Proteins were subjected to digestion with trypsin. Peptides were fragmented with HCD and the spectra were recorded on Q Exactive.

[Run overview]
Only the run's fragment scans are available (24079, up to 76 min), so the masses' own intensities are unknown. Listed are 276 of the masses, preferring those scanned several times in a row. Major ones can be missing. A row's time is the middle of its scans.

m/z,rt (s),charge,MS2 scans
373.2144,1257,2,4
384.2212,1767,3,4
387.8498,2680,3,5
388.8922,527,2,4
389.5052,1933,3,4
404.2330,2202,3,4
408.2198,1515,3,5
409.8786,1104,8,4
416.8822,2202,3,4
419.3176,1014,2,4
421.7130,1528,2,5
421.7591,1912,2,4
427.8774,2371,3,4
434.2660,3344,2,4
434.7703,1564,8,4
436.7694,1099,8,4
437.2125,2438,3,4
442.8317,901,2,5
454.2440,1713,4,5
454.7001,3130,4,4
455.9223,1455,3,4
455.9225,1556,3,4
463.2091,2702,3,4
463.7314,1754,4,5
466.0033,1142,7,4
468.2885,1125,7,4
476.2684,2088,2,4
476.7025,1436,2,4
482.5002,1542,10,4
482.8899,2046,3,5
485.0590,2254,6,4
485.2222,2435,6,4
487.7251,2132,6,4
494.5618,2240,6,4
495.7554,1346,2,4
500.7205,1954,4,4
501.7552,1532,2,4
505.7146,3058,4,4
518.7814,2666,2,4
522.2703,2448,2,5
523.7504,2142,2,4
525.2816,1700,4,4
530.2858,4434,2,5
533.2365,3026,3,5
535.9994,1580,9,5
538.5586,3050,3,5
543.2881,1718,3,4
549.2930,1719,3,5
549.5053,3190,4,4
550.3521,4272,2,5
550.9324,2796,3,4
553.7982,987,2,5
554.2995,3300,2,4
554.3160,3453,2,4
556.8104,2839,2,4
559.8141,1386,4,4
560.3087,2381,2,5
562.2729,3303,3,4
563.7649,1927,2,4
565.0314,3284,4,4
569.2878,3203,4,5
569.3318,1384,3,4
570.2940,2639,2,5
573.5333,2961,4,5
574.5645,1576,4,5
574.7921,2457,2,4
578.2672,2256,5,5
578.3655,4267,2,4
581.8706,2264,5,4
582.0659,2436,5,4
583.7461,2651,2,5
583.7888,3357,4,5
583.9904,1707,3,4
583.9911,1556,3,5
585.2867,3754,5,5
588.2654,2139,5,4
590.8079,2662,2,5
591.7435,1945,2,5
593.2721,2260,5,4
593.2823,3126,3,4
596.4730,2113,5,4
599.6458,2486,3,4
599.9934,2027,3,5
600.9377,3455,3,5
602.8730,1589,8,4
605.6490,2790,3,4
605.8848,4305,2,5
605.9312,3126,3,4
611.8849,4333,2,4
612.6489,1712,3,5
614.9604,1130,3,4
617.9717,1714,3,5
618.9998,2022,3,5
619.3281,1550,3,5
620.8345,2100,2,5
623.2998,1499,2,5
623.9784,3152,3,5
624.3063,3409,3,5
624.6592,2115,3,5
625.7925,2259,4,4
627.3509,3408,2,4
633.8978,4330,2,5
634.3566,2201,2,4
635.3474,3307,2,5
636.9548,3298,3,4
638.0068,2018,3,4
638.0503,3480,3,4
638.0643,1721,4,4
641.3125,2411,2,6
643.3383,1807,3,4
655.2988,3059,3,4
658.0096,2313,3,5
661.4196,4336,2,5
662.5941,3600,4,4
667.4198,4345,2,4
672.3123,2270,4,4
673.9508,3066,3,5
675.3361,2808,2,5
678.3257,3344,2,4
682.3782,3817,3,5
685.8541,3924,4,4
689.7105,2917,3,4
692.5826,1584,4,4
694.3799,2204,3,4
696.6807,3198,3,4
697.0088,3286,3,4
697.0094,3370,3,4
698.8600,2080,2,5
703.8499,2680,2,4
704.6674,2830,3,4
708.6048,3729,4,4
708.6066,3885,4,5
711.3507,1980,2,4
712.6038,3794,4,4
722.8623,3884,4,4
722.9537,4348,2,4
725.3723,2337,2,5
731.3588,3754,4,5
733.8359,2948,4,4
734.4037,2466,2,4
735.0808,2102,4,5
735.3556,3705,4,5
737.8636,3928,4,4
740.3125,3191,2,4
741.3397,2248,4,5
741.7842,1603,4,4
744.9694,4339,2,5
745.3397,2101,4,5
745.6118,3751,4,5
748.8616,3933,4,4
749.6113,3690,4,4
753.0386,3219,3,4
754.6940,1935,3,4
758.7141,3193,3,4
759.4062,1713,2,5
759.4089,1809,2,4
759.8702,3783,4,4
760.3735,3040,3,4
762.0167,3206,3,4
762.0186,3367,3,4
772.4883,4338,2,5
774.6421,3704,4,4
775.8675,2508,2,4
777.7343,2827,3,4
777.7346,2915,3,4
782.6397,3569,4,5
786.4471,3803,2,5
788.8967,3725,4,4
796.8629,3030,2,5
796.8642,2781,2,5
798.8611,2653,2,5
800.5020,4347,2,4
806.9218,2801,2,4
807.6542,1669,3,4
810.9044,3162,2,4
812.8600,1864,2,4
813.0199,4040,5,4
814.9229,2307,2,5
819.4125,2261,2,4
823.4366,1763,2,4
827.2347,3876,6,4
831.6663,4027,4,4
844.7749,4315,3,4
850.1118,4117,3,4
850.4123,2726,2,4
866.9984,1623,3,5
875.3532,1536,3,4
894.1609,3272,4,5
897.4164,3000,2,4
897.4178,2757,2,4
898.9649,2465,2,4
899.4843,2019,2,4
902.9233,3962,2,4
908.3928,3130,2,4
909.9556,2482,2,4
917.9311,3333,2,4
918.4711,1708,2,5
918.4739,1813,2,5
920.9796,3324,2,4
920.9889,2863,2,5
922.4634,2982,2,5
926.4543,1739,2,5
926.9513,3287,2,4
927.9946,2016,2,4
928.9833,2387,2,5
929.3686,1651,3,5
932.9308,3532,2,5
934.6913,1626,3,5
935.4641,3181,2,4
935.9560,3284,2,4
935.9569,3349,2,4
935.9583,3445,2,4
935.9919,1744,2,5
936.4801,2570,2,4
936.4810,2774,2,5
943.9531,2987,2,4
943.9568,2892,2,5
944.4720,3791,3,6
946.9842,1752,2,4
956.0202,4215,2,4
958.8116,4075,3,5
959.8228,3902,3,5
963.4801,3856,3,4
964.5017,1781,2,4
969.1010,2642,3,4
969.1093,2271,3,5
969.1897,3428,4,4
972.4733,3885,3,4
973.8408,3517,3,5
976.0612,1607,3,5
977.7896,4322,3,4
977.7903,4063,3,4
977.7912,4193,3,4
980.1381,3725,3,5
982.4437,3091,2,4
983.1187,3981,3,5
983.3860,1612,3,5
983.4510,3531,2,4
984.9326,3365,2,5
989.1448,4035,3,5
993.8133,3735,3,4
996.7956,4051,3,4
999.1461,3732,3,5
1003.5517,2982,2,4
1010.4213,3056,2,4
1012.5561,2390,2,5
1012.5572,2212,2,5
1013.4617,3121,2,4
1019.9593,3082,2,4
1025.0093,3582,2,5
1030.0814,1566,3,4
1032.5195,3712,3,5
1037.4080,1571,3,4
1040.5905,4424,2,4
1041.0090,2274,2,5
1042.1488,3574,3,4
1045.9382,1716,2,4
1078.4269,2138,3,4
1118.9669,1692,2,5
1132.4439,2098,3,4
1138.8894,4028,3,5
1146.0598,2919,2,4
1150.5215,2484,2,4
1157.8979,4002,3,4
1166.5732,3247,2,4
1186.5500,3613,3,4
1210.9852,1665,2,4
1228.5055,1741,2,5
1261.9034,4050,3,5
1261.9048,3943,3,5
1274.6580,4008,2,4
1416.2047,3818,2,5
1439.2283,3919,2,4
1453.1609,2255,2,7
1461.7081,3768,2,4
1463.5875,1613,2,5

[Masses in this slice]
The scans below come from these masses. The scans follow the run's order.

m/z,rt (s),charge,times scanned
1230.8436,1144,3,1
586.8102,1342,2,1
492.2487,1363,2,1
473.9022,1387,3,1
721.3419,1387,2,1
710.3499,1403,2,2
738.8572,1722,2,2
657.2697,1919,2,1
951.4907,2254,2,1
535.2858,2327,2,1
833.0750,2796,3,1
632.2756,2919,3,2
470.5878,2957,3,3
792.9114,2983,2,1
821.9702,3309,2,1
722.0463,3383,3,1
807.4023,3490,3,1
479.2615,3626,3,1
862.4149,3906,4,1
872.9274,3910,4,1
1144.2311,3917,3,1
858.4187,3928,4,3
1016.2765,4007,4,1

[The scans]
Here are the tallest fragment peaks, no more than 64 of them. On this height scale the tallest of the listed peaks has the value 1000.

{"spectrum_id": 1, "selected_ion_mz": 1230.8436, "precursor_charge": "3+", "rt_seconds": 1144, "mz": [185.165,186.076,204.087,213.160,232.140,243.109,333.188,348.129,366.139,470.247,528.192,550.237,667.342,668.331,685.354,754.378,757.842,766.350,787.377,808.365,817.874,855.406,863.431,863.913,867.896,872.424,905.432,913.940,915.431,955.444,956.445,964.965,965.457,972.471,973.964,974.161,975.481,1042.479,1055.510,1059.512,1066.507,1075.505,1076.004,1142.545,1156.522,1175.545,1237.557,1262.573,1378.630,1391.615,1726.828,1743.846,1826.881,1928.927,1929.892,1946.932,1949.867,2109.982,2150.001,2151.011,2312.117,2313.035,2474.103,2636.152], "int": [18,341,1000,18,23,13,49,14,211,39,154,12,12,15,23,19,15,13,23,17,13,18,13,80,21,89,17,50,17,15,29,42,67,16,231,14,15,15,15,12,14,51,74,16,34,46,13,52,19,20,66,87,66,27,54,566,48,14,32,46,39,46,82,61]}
Assignments: 204.087 is HexNAc | 1946.932 is Y1 | 186.076 is HexNAc-H2O | 973.964 is Y1²⁺ | 366.139 is HexHexNAc | 528.192 is Hex2HexNAc | 872.424 is Y0²⁺ | 1743.846 is Y0 | 2474.103 is Y4 | 1076.004 is Y2²⁺ iso1 | 2636.152 is Y5 | 1075.505 is Y2²⁺ | 333.188 is y3 | 2151.011 is Y2 iso1 | 470.247 is y4 | 1156.522 is Y3²⁺ | 2150.001 is Y2 | 232.140 is y2 | 685.354 is b6 | 754.378 is b7-H2O | 213.160 is b2 | 185.165 is a2 | 972.471 is y8 | 1142.545 is b10-H2O | 757.842 is y13-NH3²⁺ | 955.444 is y8-NH3 | 668.331 is b6-NH3 | 1042.479 is y9-NH3 | 1237.557 is Y4²⁺ | 243.109 is int NQ | 766.350 is y13²⁺ | 1059.512 is y9 | 667.342 is b6-H2O
Peptide candidates:
- VLTNQESPYQN[Glycan:HexNAc4Hex7]HTGR, probability 90%

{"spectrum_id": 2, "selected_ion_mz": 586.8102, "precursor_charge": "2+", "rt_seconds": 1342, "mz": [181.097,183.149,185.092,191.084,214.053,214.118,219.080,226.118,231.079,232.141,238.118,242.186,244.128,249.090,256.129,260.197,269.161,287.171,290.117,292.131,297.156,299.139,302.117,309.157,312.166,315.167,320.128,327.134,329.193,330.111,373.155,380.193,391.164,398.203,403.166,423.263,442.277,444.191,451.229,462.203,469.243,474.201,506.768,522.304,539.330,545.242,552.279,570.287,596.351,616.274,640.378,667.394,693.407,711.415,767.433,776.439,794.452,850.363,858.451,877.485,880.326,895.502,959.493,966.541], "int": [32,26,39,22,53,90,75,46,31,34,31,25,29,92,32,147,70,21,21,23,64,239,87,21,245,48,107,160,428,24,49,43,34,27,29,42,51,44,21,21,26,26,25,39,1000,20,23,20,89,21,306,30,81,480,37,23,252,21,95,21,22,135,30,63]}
Assignments: 539.330 is y5 | 711.415 is y7 | 329.193 is y3 | 640.378 is y6 | 794.452 is y8-CH4SO | 312.166 is y3-NH3 | 895.502 is y9-CH4SO | 320.128 is int ATM[Oxidation] | 858.451 is y8 | 249.090 is int TM[Oxidation] | 214.118 is b3 | 302.117 is int ATM[Oxidation]-H2O | 693.407 is y7-H2O | 219.080 is int M[Oxidation]A | 297.156 is b4-H2O | 966.541 is y10-CH4SO | 442.277 is y4 | 315.167 is b4 | 226.118 is int AAT-H2O | 444.191 is b5-H2O | 522.304 is y5-NH3 | 232.141 is y2 | 391.164 is int AATM[Oxidation] | 231.079 is int TM[Oxidation]-H2O | 959.493 is y9 | 244.128 is int AAT | 398.203 is b5-CH4SO | 469.243 is b6-CH4SO | 506.768 is y10-H2O²⁺ | 191.084 is int M[Oxidation]A-CO | 287.171 is a4 | 616.274 is b7-H2O | 462.203 is b5 | 570.287 is b7-CH4SO
Peptide candidates:
- AAATM[Oxidation]ATPLPGR, probability 99%

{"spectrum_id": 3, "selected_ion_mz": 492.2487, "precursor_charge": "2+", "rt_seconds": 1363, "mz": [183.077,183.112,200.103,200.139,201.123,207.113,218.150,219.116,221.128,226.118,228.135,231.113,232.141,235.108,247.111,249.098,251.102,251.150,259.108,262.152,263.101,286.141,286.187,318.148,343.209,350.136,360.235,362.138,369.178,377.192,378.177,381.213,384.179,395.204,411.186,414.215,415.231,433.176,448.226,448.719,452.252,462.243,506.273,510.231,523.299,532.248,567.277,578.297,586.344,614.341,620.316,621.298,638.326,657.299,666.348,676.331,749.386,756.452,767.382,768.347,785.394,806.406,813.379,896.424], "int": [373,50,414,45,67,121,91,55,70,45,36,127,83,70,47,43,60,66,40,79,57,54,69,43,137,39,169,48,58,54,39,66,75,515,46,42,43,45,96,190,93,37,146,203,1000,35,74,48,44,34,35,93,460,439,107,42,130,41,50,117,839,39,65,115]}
Assignments: 749.386 is y7-CH4SO | 666.348 is y6 | 452.252 is y4 | 218.150 is y2 | 567.277 is y5 | 201.123 is y2-NH3 | 381.213 is y3 | 813.379 is y7 | 200.139 is y2-H2O | 318.148 is b3 | 532.248 is b5
Peptide candidates:
- AVM[Oxidation]VDAYAK, probability 90%

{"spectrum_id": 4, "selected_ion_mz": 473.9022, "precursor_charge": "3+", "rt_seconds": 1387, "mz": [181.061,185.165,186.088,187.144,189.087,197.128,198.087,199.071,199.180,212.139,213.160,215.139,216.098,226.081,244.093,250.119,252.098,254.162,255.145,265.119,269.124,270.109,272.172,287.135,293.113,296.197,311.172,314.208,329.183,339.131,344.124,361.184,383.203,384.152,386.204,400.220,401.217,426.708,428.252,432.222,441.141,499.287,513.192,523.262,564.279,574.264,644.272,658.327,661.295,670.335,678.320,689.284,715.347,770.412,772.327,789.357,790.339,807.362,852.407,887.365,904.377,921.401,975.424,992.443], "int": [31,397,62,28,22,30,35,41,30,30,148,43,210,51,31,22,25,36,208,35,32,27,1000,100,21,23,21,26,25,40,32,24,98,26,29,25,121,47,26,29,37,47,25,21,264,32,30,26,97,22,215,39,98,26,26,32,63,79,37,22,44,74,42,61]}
Assignments: 272.172 is y2 | 185.165 is a2 | 564.279 is y4 | 678.320 is y5 | 216.098 is int TN | 255.145 is y2-NH3 | 213.160 is b2 | 401.217 is y3 | 287.135 is int TNA | 383.203 is y3-H2O | 661.295 is y5-NH3 | 807.362 is y6 | 921.401 is y7 | 790.339 is y6-NH3 | 186.088 is int NA | 992.443 is y8 | 226.081 is int NE-H2O | 499.287 is b5 | 904.377 is y7-NH3 | 215.139 is int IT | 975.424 is y8-NH3 | 254.162 is y2-H2O | 198.087 is int TN-H2O | 265.119 is int YE-CO | 269.124 is int TNA-H2O | 789.357 is y6-H2O | 244.093 is int NE | 197.128 is int IT-H2O | 187.144 is int IT-CO | 314.208 is b3 | 428.252 is b4 | 329.183 is int ITN | 400.220 is int ITNA | 296.197 is b3-H2O | 293.113 is int YE | 311.172 is int ITN-H2O
Peptide candidates:
- VITNANENYEPR, probability 99%

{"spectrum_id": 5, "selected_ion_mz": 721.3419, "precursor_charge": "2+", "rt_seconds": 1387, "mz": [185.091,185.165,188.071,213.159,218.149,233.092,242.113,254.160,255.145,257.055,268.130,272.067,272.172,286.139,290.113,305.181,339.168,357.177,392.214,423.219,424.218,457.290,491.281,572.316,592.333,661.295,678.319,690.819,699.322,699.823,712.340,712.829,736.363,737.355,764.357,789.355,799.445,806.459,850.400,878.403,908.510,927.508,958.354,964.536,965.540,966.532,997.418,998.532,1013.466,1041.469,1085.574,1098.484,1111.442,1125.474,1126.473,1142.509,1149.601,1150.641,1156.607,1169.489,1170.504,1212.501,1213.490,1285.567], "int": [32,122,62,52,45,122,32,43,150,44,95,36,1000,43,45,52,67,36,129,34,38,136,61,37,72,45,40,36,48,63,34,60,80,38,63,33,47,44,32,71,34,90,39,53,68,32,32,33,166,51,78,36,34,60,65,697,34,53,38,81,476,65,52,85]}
Assignments: no assignments
Peptide candidates: unassigned

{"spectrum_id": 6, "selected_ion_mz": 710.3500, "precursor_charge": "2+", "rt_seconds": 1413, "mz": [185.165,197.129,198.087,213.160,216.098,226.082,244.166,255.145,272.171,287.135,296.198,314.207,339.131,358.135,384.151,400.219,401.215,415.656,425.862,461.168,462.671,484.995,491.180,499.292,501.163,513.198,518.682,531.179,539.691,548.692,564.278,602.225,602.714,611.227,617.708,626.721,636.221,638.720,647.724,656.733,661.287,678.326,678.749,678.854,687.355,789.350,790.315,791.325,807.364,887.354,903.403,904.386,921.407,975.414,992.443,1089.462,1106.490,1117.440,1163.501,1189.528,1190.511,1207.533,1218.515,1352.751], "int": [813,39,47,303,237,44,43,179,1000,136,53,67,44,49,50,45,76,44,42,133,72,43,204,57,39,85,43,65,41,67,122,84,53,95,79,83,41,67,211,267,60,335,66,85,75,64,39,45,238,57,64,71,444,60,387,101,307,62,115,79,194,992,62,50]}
The same neutral mass as scan 4, at another charge and at about the same time. The peaks in common include that scan's b5, y2, y3, y4, y5, y6, y7 and y8.
Assignments: 272.171 is y2 | 1207.533 is y10 | 185.165 is a2 | 921.407 is y7 | 992.443 is y8 | 678.326 is y5 | 1106.490 is y9 | 213.160 is b2 | 807.364 is y6 | 216.098 is int TN | 1190.511 is y10-NH3 | 255.145 is y2-NH3 | 287.135 is int TNA | 564.278 is y4 | 1089.462 is y9-NH3 | 1189.528 is y10-H2O | 401.215 is y3 | 904.386 is y7-NH3 | 314.207 is b3 | 903.403 is y7-H2O | 789.350 is y6-H2O | 661.287 is y5-NH3 | 975.414 is y8-NH3 | 499.292 is b5 | 296.198 is b3-H2O | 358.135 is int NEN | 198.087 is int TN-H2O | 400.219 is int ITNA
Peptide candidates:
- VITNANENYEPR, probability 99%

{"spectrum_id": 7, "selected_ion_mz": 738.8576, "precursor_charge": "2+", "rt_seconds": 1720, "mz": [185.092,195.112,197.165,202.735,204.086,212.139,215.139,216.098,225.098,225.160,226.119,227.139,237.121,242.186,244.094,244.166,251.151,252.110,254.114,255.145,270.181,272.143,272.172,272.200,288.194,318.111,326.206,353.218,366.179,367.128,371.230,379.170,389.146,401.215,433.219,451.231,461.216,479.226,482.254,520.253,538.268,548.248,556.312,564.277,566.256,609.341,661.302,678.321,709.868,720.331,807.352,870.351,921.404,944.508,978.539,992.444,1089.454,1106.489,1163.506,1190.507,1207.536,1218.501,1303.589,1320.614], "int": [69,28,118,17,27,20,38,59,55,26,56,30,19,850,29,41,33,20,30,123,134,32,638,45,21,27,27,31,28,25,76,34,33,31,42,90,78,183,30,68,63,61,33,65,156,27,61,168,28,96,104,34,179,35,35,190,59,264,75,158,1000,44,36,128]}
Relative to scan 6, this peptide measures about 57.02 Da heavier. Recurring here: scan 6's y2, y3, y4, y5, y7, y8, y9 and y10. Moved by the same mass: that scan's b2 to 270.181, b3 to 371.230, b5 to 556.312.
Assignments: 1207.536 is y10 | 242.186 is a2 | 272.172 is y2 | 1106.489 is y9 | 992.444 is y8 | 921.404 is y7 | 678.321 is y5 | 1190.507 is y10-NH3 | 270.181 is b2 | 1320.614 is y11 | 255.145 is y2-NH3 | 371.230 is b3 | 564.277 is y4 | 661.302 is y5-NH3 | 216.098 is int TN | 1089.454 is y9-NH3 | 215.139 is int IT | 1303.589 is y11-NH3 | 556.312 is b5 | 401.215 is y3 | 353.218 is b3-H2O | 244.094 is int NE
Peptide candidates:
- [Carbamidomethyl]-VITNANENYEPR, probability 85%

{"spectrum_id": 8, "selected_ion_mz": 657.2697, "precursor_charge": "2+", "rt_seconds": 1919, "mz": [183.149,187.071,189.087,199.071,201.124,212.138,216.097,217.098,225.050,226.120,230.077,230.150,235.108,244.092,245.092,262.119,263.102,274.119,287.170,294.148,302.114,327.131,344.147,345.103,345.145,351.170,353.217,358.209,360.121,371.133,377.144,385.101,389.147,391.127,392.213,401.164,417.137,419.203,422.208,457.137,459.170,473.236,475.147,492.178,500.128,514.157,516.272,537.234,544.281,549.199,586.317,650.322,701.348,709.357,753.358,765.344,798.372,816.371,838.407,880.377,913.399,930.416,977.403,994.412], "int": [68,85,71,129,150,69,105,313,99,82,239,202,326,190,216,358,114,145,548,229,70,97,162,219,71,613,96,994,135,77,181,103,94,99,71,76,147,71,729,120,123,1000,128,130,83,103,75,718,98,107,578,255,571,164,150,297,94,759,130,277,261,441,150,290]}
Assignments: 473.236 is y5-CH4SO | 358.209 is y4-CH4SO | 816.371 is y8-CH4SO | 422.208 is y4 | 537.234 is y5 | 351.170 is y3 | 586.317 is y6-CH4SO | 701.348 is y7-CH4SO | 287.170 is y3-CH4SO | 930.416 is y9-CH4SO | 765.344 is y7 | 994.412 is y9 | 880.377 is y8 | 650.322 is y6 | 294.148 is y2 | 345.103 is int NDD | 230.150 is y2-CH4SO | 244.092 is int DAG | 377.144 is int DFN | 344.147 is int DDI | 417.137 is b4-NH3 | 459.170 is int DDID | 549.199 is b5 | 391.127 is int DAGM[Oxidation] | 302.114 is b3-H2O
Peptide candidates:
- GDFNDDIDAGM[Oxidation]K, probability 99%

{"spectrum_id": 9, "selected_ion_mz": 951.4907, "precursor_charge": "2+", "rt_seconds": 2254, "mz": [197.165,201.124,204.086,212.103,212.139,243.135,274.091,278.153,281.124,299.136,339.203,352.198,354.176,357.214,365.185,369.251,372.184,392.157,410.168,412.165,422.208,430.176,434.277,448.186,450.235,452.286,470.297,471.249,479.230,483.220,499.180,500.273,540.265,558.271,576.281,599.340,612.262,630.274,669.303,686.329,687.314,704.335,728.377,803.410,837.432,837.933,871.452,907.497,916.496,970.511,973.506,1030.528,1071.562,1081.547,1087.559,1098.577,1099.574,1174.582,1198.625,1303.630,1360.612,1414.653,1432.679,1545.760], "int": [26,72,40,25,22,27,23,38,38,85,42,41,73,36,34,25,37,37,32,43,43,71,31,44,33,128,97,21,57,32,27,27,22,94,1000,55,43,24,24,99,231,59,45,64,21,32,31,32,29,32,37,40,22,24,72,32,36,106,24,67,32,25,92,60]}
Assignments: 576.281 is y6 | 687.314 is y7-NH3 | 452.286 is b4-H2O | 1174.582 is y13 | 686.329 is y7-H2O | 470.297 is b4 | 558.271 is y6-H2O | 1432.679 is y15 | 299.136 is int PGGS | 201.124 is a2 | 1087.559 is y12 | 430.176 is int PGGSM | 1303.630 is y14 | 803.410 is y8 | 1545.760 is y16 | 704.335 is y7 | 479.230 is y5 | 599.340 is b5 | 728.377 is b6 | 422.208 is y4 | 339.203 is b3-H2O | 1030.528 is y11 | 278.153 is y2 | 973.506 is y10 | 357.214 is b3 | 1099.574 is b11 | 365.185 is y3 | 450.235 is y9-NH3²⁺ | 837.933 is y17²⁺ iso1 | 916.496 is y9 | 500.273 is int KLEE | 243.135 is int LE | 212.103 is int PGG | 1414.653 is y15-H2O | 1081.547 is b11-H2O | 1198.625 is b12 | 1071.562 is a11 | 837.432 is y17²⁺
Peptide candidates:
- EVKLEESGGGLVQPGGSMK, probability 75%
- EVKIEESGGGLVQPGGSMK, probability 25%

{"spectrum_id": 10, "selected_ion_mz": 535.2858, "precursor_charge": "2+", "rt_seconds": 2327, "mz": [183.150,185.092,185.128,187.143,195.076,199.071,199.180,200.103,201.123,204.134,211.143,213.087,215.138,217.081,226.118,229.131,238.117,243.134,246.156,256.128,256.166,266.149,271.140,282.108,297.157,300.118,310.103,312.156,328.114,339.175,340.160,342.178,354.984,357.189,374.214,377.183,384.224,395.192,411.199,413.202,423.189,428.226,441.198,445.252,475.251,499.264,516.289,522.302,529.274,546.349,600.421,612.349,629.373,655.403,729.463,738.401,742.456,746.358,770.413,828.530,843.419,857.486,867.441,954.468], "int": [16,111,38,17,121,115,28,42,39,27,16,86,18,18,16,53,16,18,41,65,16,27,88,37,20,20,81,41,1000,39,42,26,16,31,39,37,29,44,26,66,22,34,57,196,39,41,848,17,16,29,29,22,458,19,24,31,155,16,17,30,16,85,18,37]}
Assignments: 328.114 is b3 | 516.289 is y5 | 629.373 is y6 | 445.252 is y4 | 742.456 is y7 | 195.076 is b2-H2O | 185.092 is a2 | 271.140 is int AAQ | 213.087 is b2 | 857.486 is y8 | 310.103 is b3-H2O | 413.202 is a4 | 441.198 is b4 | 229.131 is y2-NH3 | 200.103 is int AQ | 246.156 is y2 | 499.264 is y5-NH3 | 374.214 is y3 | 185.128 is int IA | 428.226 is y4-NH3 | 357.189 is y3-NH3 | 384.224 is int IAAQ | 342.178 is int AAQA | 423.189 is b4-H2O | 612.349 is y6-NH3 | 300.118 is a3 | 256.166 is int IAA
Peptide candidates:
- [Delta:H(2)C(2)]-EGDLIAAQAR, probability 75%
- [Delta:H(2)C(2)]-EGDLLAAQAR, probability 10%

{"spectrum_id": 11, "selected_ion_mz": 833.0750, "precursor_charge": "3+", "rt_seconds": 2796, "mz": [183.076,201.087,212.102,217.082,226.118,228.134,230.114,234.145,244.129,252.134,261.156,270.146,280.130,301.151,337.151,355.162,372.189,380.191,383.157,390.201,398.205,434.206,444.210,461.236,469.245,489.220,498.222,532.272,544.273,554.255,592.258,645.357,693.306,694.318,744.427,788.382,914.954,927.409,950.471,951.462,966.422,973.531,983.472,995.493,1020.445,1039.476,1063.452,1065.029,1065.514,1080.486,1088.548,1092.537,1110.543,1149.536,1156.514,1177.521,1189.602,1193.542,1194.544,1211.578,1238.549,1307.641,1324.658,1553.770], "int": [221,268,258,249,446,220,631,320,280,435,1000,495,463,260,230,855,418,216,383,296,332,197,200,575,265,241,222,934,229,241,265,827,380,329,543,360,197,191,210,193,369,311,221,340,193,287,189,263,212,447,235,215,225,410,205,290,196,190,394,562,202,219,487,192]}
Assignments: 261.156 is y2 | 532.272 is y5 | 645.357 is y6 | 230.114 is int TQ | 461.236 is y4 | 1211.578 is y11 | 744.427 is y7 | 270.146 is a3 | 1324.658 is y12 | 280.130 is b3-H2O | 372.189 is y3-H2O | 1194.544 is y11-NH3 | 398.205 is int PATQ | 973.531 is y9 | 390.201 is y3 | 244.129 is y2-NH3 | 201.087 is b2 | 469.245 is int PATQA | 1065.029 is y20²⁺ | 301.151 is int ATQ | 212.102 is int TQ-H2O | 1110.543 is y10 | 183.076 is b2-H2O | 228.134 is int QV | 1307.641 is y12-NH3 | 1092.537 is y10-H2O | 950.471 is y18²⁺ | 1156.514 is b12-NH3 | 444.210 is y4-NH3 | 914.954 is y17²⁺ | 1553.770 is y14 | 927.409 is b10-NH3
Peptide candidates:
- EAPATQASSTTQLTDTQVLAAENK + a sodium ion in place of a proton (+21.982 Da) (site open), probability 90%

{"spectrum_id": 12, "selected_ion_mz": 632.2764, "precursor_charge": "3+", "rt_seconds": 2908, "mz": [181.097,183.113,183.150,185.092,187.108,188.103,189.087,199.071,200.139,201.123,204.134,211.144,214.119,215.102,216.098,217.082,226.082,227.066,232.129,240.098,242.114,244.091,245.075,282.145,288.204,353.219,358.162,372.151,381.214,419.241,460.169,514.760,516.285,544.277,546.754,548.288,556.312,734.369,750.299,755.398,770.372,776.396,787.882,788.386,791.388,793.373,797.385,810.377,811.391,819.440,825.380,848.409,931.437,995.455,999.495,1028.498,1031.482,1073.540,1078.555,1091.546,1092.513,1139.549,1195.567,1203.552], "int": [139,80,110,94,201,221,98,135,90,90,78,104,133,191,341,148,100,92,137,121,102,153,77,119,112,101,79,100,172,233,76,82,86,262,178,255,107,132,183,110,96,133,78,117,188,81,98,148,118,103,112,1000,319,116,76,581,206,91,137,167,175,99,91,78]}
Assignments: 848.409 is y7 | 1028.498 is y9-CH4SO | 216.098 is b2 | 548.288 is y4 | 419.241 is y3 | 188.103 is a2 | 791.388 is y6 | 546.754 is y9²⁺ | 1092.513 is y9 | 199.071 is b2-NH3 | 734.369 is y5 | 995.455 is y8 | 288.204 is y2 | 372.151 is int QDQ | 460.169 is int SEQD
Peptide candidates:
- NTSEQDQPM[Oxidation]GGWEMIR, probability 99%

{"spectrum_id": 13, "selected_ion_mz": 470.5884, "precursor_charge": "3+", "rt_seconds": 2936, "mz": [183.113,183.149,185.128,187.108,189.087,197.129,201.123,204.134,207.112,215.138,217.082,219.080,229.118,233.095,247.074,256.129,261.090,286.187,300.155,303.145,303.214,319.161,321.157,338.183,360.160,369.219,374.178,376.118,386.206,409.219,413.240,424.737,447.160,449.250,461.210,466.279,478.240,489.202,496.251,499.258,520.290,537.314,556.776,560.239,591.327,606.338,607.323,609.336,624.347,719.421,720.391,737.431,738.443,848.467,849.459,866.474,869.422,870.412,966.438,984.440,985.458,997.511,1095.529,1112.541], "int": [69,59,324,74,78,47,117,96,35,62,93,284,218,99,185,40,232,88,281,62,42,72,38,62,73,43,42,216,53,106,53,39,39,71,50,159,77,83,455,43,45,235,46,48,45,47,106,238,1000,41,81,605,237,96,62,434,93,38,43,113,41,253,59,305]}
Assignments: 624.347 is y5 | 737.431 is y6 | 866.474 is y7 | 185.128 is b2 | 1112.541 is y9 | 219.080 is int DM-CO | 300.155 is int ALD | 997.511 is y8 | 537.314 is y4 | 261.090 is int ME | 229.118 is int LD | 376.118 is int DME | 247.074 is int DM | 466.279 is y3 | 201.123 is int IS | 607.323 is y5-NH3 | 233.095 is int ME-CO | 848.467 is y7-H2O | 286.187 is y2-NH3 | 489.202 is int LDME | 478.240 is int SAYR | 360.160 is int LDM | 449.250 is y3-NH3 | 183.113 is int IS-H2O | 413.240 is b4 | 461.210 is int MEIS | 606.338 is y5-H2O | 556.776 is y9²⁺ | 520.290 is y4-NH3 | 499.258 is y8²⁺ | 369.219 is y6²⁺ | 303.214 is y2 | 719.421 is y6-H2O | 424.737 is y7-H2O²⁺
Peptide candidates:
- LALDMEISAYRK, probability 99%

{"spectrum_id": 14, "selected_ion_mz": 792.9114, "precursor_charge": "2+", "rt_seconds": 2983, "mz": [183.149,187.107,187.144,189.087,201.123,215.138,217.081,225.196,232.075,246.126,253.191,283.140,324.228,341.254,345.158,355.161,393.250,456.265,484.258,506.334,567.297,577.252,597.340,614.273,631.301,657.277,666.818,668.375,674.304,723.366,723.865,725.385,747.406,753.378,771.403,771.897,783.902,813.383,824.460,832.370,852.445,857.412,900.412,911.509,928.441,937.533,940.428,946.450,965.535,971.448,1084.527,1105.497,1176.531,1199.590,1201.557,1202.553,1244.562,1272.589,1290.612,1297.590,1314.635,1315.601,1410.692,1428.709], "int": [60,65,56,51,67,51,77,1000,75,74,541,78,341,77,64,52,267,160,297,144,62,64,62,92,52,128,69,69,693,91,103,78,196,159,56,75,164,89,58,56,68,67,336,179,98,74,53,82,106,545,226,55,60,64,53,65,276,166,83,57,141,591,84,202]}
Assignments: 225.196 is a2 | 674.304 is y6 | 1315.601 is y12-NH3 | 971.448 is y9-NH3 | 253.191 is b2 | 324.228 is b3 | 900.412 is y8-NH3 | 484.258 is b4 | 1244.562 is y11-NH3 | 1084.527 is y10-NH3 | 1428.709 is y13-NH3 | 911.509 is b8 | 783.902 is parent-H2O²⁺ | 456.265 is b8²⁺ | 1314.635 is y12-H2O | 657.277 is y6-NH3 | 723.865 is y13²⁺ iso1 | 723.366 is y13²⁺ | 813.383 is y7-NH3 | 1410.692 is b13 | 283.140 is int PGQ | 232.075 is int AC[Carbamidomethyl] | 666.818 is y12²⁺ | 668.375 is b6 | 577.252 is y5 | 345.158 is int LAC[Carbamidomethyl] | 597.340 is b5 | 631.301 is y11²⁺
Peptide candidates:
- [Delta:H(2)C(2)]-LLAC[Carbamidomethyl]IASRPGQC[Carbamidomethyl]GR, probability 90%

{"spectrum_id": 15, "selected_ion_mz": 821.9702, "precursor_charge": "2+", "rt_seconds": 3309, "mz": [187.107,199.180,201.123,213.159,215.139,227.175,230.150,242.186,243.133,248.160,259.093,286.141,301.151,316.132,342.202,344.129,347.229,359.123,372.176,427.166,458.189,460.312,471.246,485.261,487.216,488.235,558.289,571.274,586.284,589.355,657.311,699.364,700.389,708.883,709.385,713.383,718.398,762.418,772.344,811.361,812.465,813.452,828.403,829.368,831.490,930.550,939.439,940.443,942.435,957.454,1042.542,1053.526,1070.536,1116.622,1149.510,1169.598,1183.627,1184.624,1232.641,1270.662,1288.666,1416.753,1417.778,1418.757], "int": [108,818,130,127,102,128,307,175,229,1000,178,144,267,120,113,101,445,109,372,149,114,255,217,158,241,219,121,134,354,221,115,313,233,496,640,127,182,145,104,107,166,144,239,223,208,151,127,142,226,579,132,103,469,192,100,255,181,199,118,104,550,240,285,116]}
Assignments: 248.160 is y2 | 199.180 is a2 | 709.385 is y13²⁺ iso1 | 1288.666 is y12 | 708.883 is y13²⁺ | 347.229 is y3 | 372.176 is int LEE | 230.150 is y2-H2O | 301.151 is int KGD | 460.312 is y4 | 1416.753 is y13 | 700.389 is y6-H2O | 243.133 is int LE | 589.355 is y5 | 471.246 is int EVLE | 831.490 is y7 | 1184.624 is b11 iso1 | 1116.622 is y10 | 718.398 is y6 | 1183.627 is b11 | 259.093 is int EE | 242.186 is int IK | 485.261 is int LEEI | 930.550 is y8 | 286.141 is int GEV | 813.452 is parent-NH3²⁺ | 201.123 is int VT | 227.175 is b2 | 713.383 is b7 | 213.159 is int VL | 342.202 is int EVL | 1270.662 is y12-H2O | 215.139 is int LE-CO
Peptide candidates:
- LIKGDGEVLEEIVTK, probability 99%

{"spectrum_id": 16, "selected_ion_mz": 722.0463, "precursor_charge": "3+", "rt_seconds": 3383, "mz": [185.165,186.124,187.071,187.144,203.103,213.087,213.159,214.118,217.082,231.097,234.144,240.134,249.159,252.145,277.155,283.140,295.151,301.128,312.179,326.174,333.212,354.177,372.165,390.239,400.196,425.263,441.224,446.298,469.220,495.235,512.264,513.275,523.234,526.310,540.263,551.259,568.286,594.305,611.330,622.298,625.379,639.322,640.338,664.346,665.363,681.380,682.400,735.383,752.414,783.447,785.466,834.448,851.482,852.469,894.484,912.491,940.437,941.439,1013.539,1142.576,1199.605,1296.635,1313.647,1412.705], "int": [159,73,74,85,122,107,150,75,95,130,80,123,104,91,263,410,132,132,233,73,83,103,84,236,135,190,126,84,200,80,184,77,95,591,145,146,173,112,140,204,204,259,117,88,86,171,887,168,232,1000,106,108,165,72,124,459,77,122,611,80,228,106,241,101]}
Assignments: 783.447 is y7 | 682.400 is y6 | 1013.539 is y9 | 526.310 is y4 | 912.491 is y8 | 283.140 is int PAN | 639.322 is b6 | 1313.647 is y12 | 312.179 is y2 | 752.414 is b7 | 1199.605 is y11 | 622.298 is b6-NH3 | 625.379 is y5 | 469.220 is int PANW | 425.263 is y3 | 512.264 is a5 | 568.286 is int PANWV | 735.383 is b7-NH3 | 851.482 is b8 | 185.165 is int VL-CO | 213.159 is int VL | 540.263 is b5 | 611.330 is a6 | 400.196 is int NWV | 301.128 is int NW | 295.151 is y2-NH3 | 231.097 is int ET | 894.484 is y8-H2O | 240.134 is b3 | 203.103 is int ET-CO | 834.448 is b8-NH3 | 213.087 is int ET-H2O | 354.177 is b4 | 1412.705 is y13 | 523.234 is b5-NH3 | 372.165 is int ANW | 1142.576 is y10 | 214.118 is int VN | 187.071 is int GE | 186.124 is int VN-CO
Peptide candidates:
- APANWVLVNGETETGVTLHR, probability 99%

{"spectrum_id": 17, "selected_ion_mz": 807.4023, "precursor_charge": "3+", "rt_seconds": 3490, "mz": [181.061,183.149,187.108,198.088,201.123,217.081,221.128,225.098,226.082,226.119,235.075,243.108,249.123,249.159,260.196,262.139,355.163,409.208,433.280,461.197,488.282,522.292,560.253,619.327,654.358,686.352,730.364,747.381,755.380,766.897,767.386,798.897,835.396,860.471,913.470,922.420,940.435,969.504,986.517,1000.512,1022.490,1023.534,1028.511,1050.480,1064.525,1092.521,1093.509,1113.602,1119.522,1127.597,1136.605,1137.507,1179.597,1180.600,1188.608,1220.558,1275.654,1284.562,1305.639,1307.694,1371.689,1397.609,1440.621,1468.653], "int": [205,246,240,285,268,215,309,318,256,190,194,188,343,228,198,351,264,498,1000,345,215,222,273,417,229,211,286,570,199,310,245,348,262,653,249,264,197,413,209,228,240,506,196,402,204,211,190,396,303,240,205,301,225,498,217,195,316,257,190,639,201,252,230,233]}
Assignments: 860.471 is y7 | 747.381 is y6 | 1023.534 is y8 | 619.327 is y5 | 1050.480 is b9 | 249.123 is b2 | 221.128 is a2 | 1119.522 is b10-H2O | 1137.507 is b10 | 730.364 is y6-NH3 | 560.253 is b10-H2O²⁺ | 922.420 is b8 | 835.396 is b7 | 1284.562 is b11 | 1397.609 is b12 | 1022.490 is a9 | 488.282 is y4 | 1136.605 is y9 | 260.196 is y2 | 1220.558 is b11-CH4SO
Peptide candidates:
- FTISRDDSQSM[Oxidation]LYLQMNNLK, probability 90%

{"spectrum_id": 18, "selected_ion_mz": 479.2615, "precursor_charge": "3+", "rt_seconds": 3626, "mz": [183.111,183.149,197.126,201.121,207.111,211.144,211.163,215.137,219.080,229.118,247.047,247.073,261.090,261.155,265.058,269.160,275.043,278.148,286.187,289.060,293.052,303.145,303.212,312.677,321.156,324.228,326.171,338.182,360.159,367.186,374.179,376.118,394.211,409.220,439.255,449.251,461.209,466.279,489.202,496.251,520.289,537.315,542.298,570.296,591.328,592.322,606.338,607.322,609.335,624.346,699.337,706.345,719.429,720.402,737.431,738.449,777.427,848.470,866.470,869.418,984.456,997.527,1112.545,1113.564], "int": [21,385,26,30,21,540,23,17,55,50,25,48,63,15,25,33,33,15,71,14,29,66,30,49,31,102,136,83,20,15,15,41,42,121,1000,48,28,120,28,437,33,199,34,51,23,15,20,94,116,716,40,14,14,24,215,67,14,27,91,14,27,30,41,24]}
Against scan 13, the neutral mass is about 26.02 Da heavier. Recurring here: scan 13's y2, y3, y4, y5, y6, y7 and y9. Moved by the same mass: scan 13's b2 to 211.144, b4 to 439.255.
Assignments: 439.255 is b4 | 624.346 is y5 | 211.144 is b2 | 183.149 is a2 | 737.431 is y6 | 537.315 is y4 | 466.279 is y3 | 324.228 is b3 | 607.322 is y5-NH3 | 866.470 is y7 | 286.187 is y2-NH3 | 261.090 is int ME | 219.080 is int DM-CO | 570.296 is b5 | 229.118 is int LD | 312.677 is y5²⁺ | 449.251 is y3-NH3 | 247.073 is int DM | 1112.545 is y9 | 376.118 is int DME | 699.337 is b6 | 542.298 is a5 | 520.289 is y4-NH3 | 269.160 is y4²⁺ | 303.212 is y2 | 489.202 is int LDME | 461.209 is int MEIS | 848.470 is y7-H2O | 720.402 is y6-NH3 | 360.159 is int LDM | 606.338 is y5-H2O
Peptide candidates:
- [Delta:H(2)C(2)]-LALDMEISAYRK, probability 90%

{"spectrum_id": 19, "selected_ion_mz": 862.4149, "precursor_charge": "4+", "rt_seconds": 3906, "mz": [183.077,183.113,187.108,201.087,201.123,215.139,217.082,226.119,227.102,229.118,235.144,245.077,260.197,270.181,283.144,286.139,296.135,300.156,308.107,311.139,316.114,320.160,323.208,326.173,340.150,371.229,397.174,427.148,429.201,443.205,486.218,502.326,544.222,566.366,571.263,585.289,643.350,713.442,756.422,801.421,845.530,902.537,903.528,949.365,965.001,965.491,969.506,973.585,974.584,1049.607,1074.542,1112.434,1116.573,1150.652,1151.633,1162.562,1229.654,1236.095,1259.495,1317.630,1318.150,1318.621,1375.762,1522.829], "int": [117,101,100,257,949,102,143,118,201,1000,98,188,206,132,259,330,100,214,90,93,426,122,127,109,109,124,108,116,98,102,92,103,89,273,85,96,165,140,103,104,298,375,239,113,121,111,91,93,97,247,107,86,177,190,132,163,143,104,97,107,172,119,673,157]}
Assignments: 229.118 is b2 | 201.123 is a2 | 1375.762 is y13 | 316.114 is int AED | 902.537 is y9 | 286.139 is int DLG | 201.087 is int EA | 1049.607 is y10 | 300.156 is b3 | 260.197 is y2 | 1150.652 is y11 | 245.077 is int ED | 1522.829 is y14 | 217.082 is int ED-CO | 270.181 is int LGV | 371.229 is y3-H2O | 320.160 is int GVY | 965.001 is y18-NH3²⁺ | 226.119 is int PQ | 183.077 is int EA-H2O | 1074.542 is y19²⁺ | 1317.630 is y22²⁺ | 1236.095 is y21²⁺ | 502.326 is y4 | 443.205 is int GTHF | 296.135 is int GTH | 429.201 is b4 | 544.222 is b5
Peptide candidates:
- VEAEDLGVYYC[Carbamidomethyl]W[Oxidation]QGTHFPQTFGGGTKLEIK, probability 35%

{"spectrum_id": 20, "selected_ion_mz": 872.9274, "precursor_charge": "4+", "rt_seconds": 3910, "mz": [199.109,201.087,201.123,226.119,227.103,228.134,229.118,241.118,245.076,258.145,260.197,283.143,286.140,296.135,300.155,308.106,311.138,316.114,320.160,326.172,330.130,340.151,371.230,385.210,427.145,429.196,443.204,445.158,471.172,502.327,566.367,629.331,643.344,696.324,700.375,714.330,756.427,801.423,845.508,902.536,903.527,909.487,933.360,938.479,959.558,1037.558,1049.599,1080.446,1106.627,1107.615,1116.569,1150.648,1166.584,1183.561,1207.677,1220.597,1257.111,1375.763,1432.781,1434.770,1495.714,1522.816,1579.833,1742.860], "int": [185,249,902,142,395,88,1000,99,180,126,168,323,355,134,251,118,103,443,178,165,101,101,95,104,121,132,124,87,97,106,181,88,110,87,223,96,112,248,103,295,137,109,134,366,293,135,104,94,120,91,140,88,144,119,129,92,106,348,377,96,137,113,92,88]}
Assignments: no assignments
Peptide candidates: no peptide assigned

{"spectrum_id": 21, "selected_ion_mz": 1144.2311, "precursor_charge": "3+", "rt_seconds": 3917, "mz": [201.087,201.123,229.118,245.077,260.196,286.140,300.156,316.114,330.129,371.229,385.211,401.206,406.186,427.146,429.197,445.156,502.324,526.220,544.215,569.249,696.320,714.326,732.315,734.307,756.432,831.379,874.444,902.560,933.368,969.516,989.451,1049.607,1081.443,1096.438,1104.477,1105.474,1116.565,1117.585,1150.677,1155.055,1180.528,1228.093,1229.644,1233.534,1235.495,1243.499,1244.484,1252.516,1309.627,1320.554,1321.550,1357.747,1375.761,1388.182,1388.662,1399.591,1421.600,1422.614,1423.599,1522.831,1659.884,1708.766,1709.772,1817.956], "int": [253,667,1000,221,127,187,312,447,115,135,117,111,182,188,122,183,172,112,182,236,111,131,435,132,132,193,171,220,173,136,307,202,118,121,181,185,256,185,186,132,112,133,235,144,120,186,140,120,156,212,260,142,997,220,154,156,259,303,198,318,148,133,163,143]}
Assignments: 229.118 is b2 | 1375.761 is y13 | 201.123 is a2 | 316.114 is int AED | 1522.831 is y14 | 300.156 is b3 | 1049.607 is y10 | 286.140 is int DLG | 445.156 is int EAED | 502.324 is y4 | 1309.627 is y22²⁺ | 1659.884 is y15 | 1817.956 is y17 | 1357.747 is y13-H2O | 371.229 is y3-H2O | 1228.093 is y21²⁺ | 714.326 is b7 | 260.196 is y2 | 429.197 is b4 | 385.211 is int DLGV | 330.129 is int EAE | 526.220 is b5-H2O | 696.320 is b7-H2O | 401.206 is a4
Peptide candidates:
- VEAEDLGVYYC[Carbamidomethyl]WQGTHFPQTFGGGTKLEIK, probability 90%

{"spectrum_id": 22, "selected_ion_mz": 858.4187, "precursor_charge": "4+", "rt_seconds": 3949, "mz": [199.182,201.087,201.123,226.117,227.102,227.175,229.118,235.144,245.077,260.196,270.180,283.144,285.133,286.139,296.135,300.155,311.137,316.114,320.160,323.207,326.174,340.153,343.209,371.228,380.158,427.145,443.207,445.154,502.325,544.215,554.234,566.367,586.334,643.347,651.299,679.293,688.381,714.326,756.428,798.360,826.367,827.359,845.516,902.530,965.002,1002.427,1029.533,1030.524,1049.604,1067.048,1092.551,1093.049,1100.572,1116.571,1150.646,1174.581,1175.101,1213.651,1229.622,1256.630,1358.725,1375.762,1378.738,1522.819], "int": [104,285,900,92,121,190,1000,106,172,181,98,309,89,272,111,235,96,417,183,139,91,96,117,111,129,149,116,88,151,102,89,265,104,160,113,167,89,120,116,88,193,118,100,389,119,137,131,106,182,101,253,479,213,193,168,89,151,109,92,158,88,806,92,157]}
The same neutral mass as scan 21, in a different charge state. Recurring here: scan 21's b2, b3, b7, y2, y4, y10, y13 and y14.
Assignments: 229.118 is b2 | 201.123 is a2 | 1375.762 is y13 | 316.114 is int AED | 902.530 is y9 | 201.087 is int EA | 286.139 is int DLG | 300.155 is b3 | 320.160 is int GVY | 1049.604 is y10 | 260.196 is y2 | 245.077 is int ED | 1150.646 is y11 | 1522.819 is y14 | 502.325 is y4 | 714.326 is b7 | 965.002 is y18-NH3²⁺ | 443.207 is int GTHF | 296.135 is int GTH | 371.228 is y3-H2O | 544.215 is b5 | 845.516 is y8 | 270.180 is int LGV | 226.117 is int PQ | 285.133 is int HF | 688.381 is y13²⁺ | 445.154 is int EAED | 1358.725 is y13-NH3
Peptide candidates:
- VEAEDLGVYYC[Carbamidomethyl]WQGTHFPQTFGGGTKLEIK, probability 90%
Apparently also in the isolation window: LLIYLASNLESGVPAR (2+), giving 227.175 is b2 | 343.209 is y3 | 586.334 is y6 | 1029.533 is y10 | 1100.572 is y11 | 1213.651 is y12

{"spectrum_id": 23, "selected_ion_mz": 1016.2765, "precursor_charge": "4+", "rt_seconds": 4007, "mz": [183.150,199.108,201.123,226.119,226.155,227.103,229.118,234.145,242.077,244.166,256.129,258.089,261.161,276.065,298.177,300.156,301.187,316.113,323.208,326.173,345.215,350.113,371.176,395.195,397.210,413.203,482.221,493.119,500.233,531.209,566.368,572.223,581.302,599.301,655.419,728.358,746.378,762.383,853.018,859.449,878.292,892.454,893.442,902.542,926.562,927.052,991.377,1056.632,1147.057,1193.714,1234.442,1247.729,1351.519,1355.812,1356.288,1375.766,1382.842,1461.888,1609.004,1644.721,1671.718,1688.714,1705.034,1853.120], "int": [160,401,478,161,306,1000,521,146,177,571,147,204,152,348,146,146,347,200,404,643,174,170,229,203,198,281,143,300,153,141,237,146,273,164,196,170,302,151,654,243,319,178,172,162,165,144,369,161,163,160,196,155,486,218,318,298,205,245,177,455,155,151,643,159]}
Assignments: 244.166 is y2 | 1351.519 is b11 | 991.377 is b8 | 276.065 is b2 | 878.292 is b7 | 1356.288 is y24²⁺ | 226.155 is y2-H2O | 493.119 is b4 | 1234.442 is b10-H2O | 345.215 is y3 | 927.052 is y16²⁺
Peptide candidates:
- DC[Carbamidomethyl]GC[Carbamidomethyl]KPC[Carbamidomethyl]IC[Carbamidomethyl]TVPEVSSVFIFPPKPK[Carboxymethyl]DVLTITLTPK, probability 15%
- DC[Carbamidomethyl]GC[Carbamidomethyl]KPC[Carbamidomethyl]IC[Carbamidomethyl]TVPEVSSVFIFPPK[Carboxymethyl]PKDVLTITLTPK, probability 15%

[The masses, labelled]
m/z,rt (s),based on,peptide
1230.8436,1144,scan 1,VLTNQESPYQN[Glycan:HexNAc4Hex7]HTGR
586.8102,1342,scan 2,AAATM[Oxidation]ATPLPGR
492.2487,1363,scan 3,AVM[Oxidation]VDAYAK
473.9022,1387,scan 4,VITNANENYEPR
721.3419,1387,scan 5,unlabelled
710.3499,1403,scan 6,VITNANENYEPR
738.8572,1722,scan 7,[Carbamidomethyl]-VITNANENYEPR
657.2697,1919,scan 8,GDFNDDIDAGM[Oxidation]K
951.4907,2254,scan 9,EVKLEESGGGLVQPGGSMK (I or L uncertain)
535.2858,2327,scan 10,[Delta:H(2)C(2)]-EGDLIAAQAR (I or L uncertain)
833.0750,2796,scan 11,"EAPATQASSTTQLTDTQVLAAENK plus a sodium ion in place of a proton (+21.982 Da), site not determined"
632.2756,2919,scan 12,NTSEQDQPM[Oxidation]GGWEMIR
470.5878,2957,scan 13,LALDMEISAYRK
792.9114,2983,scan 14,[Delta:H(2)C(2)]-LLAC[Carbamidomethyl]IASRPGQC[Carbamidomethyl]GR
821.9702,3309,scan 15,LIKGDGEVLEEIVTK
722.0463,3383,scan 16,APANWVLVNGETETGVTLHR
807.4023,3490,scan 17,FTISRDDSQSM[Oxidation]LYLQMNNLK
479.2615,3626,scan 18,[Delta:H(2)C(2)]-LALDMEISAYRK
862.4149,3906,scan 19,VEAEDLGVYYC[Carbamidomethyl]W[Oxidation]QGTHFPQTFGGGTKLEIK (only a guess)
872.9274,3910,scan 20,unlabelled
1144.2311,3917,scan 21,VEAEDLGVYYC[Carbamidomethyl]WQGTHFPQTFGGGTKLEIK
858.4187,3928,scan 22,VEAEDLGVYYC[Carbamidomethyl]WQGTHFPQTFGGGTKLEIK
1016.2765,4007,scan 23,DC[Carbamidomethyl]GC[Carbamidomethyl]KPC[Carbamidomethyl]IC[Carbamidomethyl]TVPEVSSVFIFPPKPK[Carboxymethyl]DVLTITLTPK (only a guess)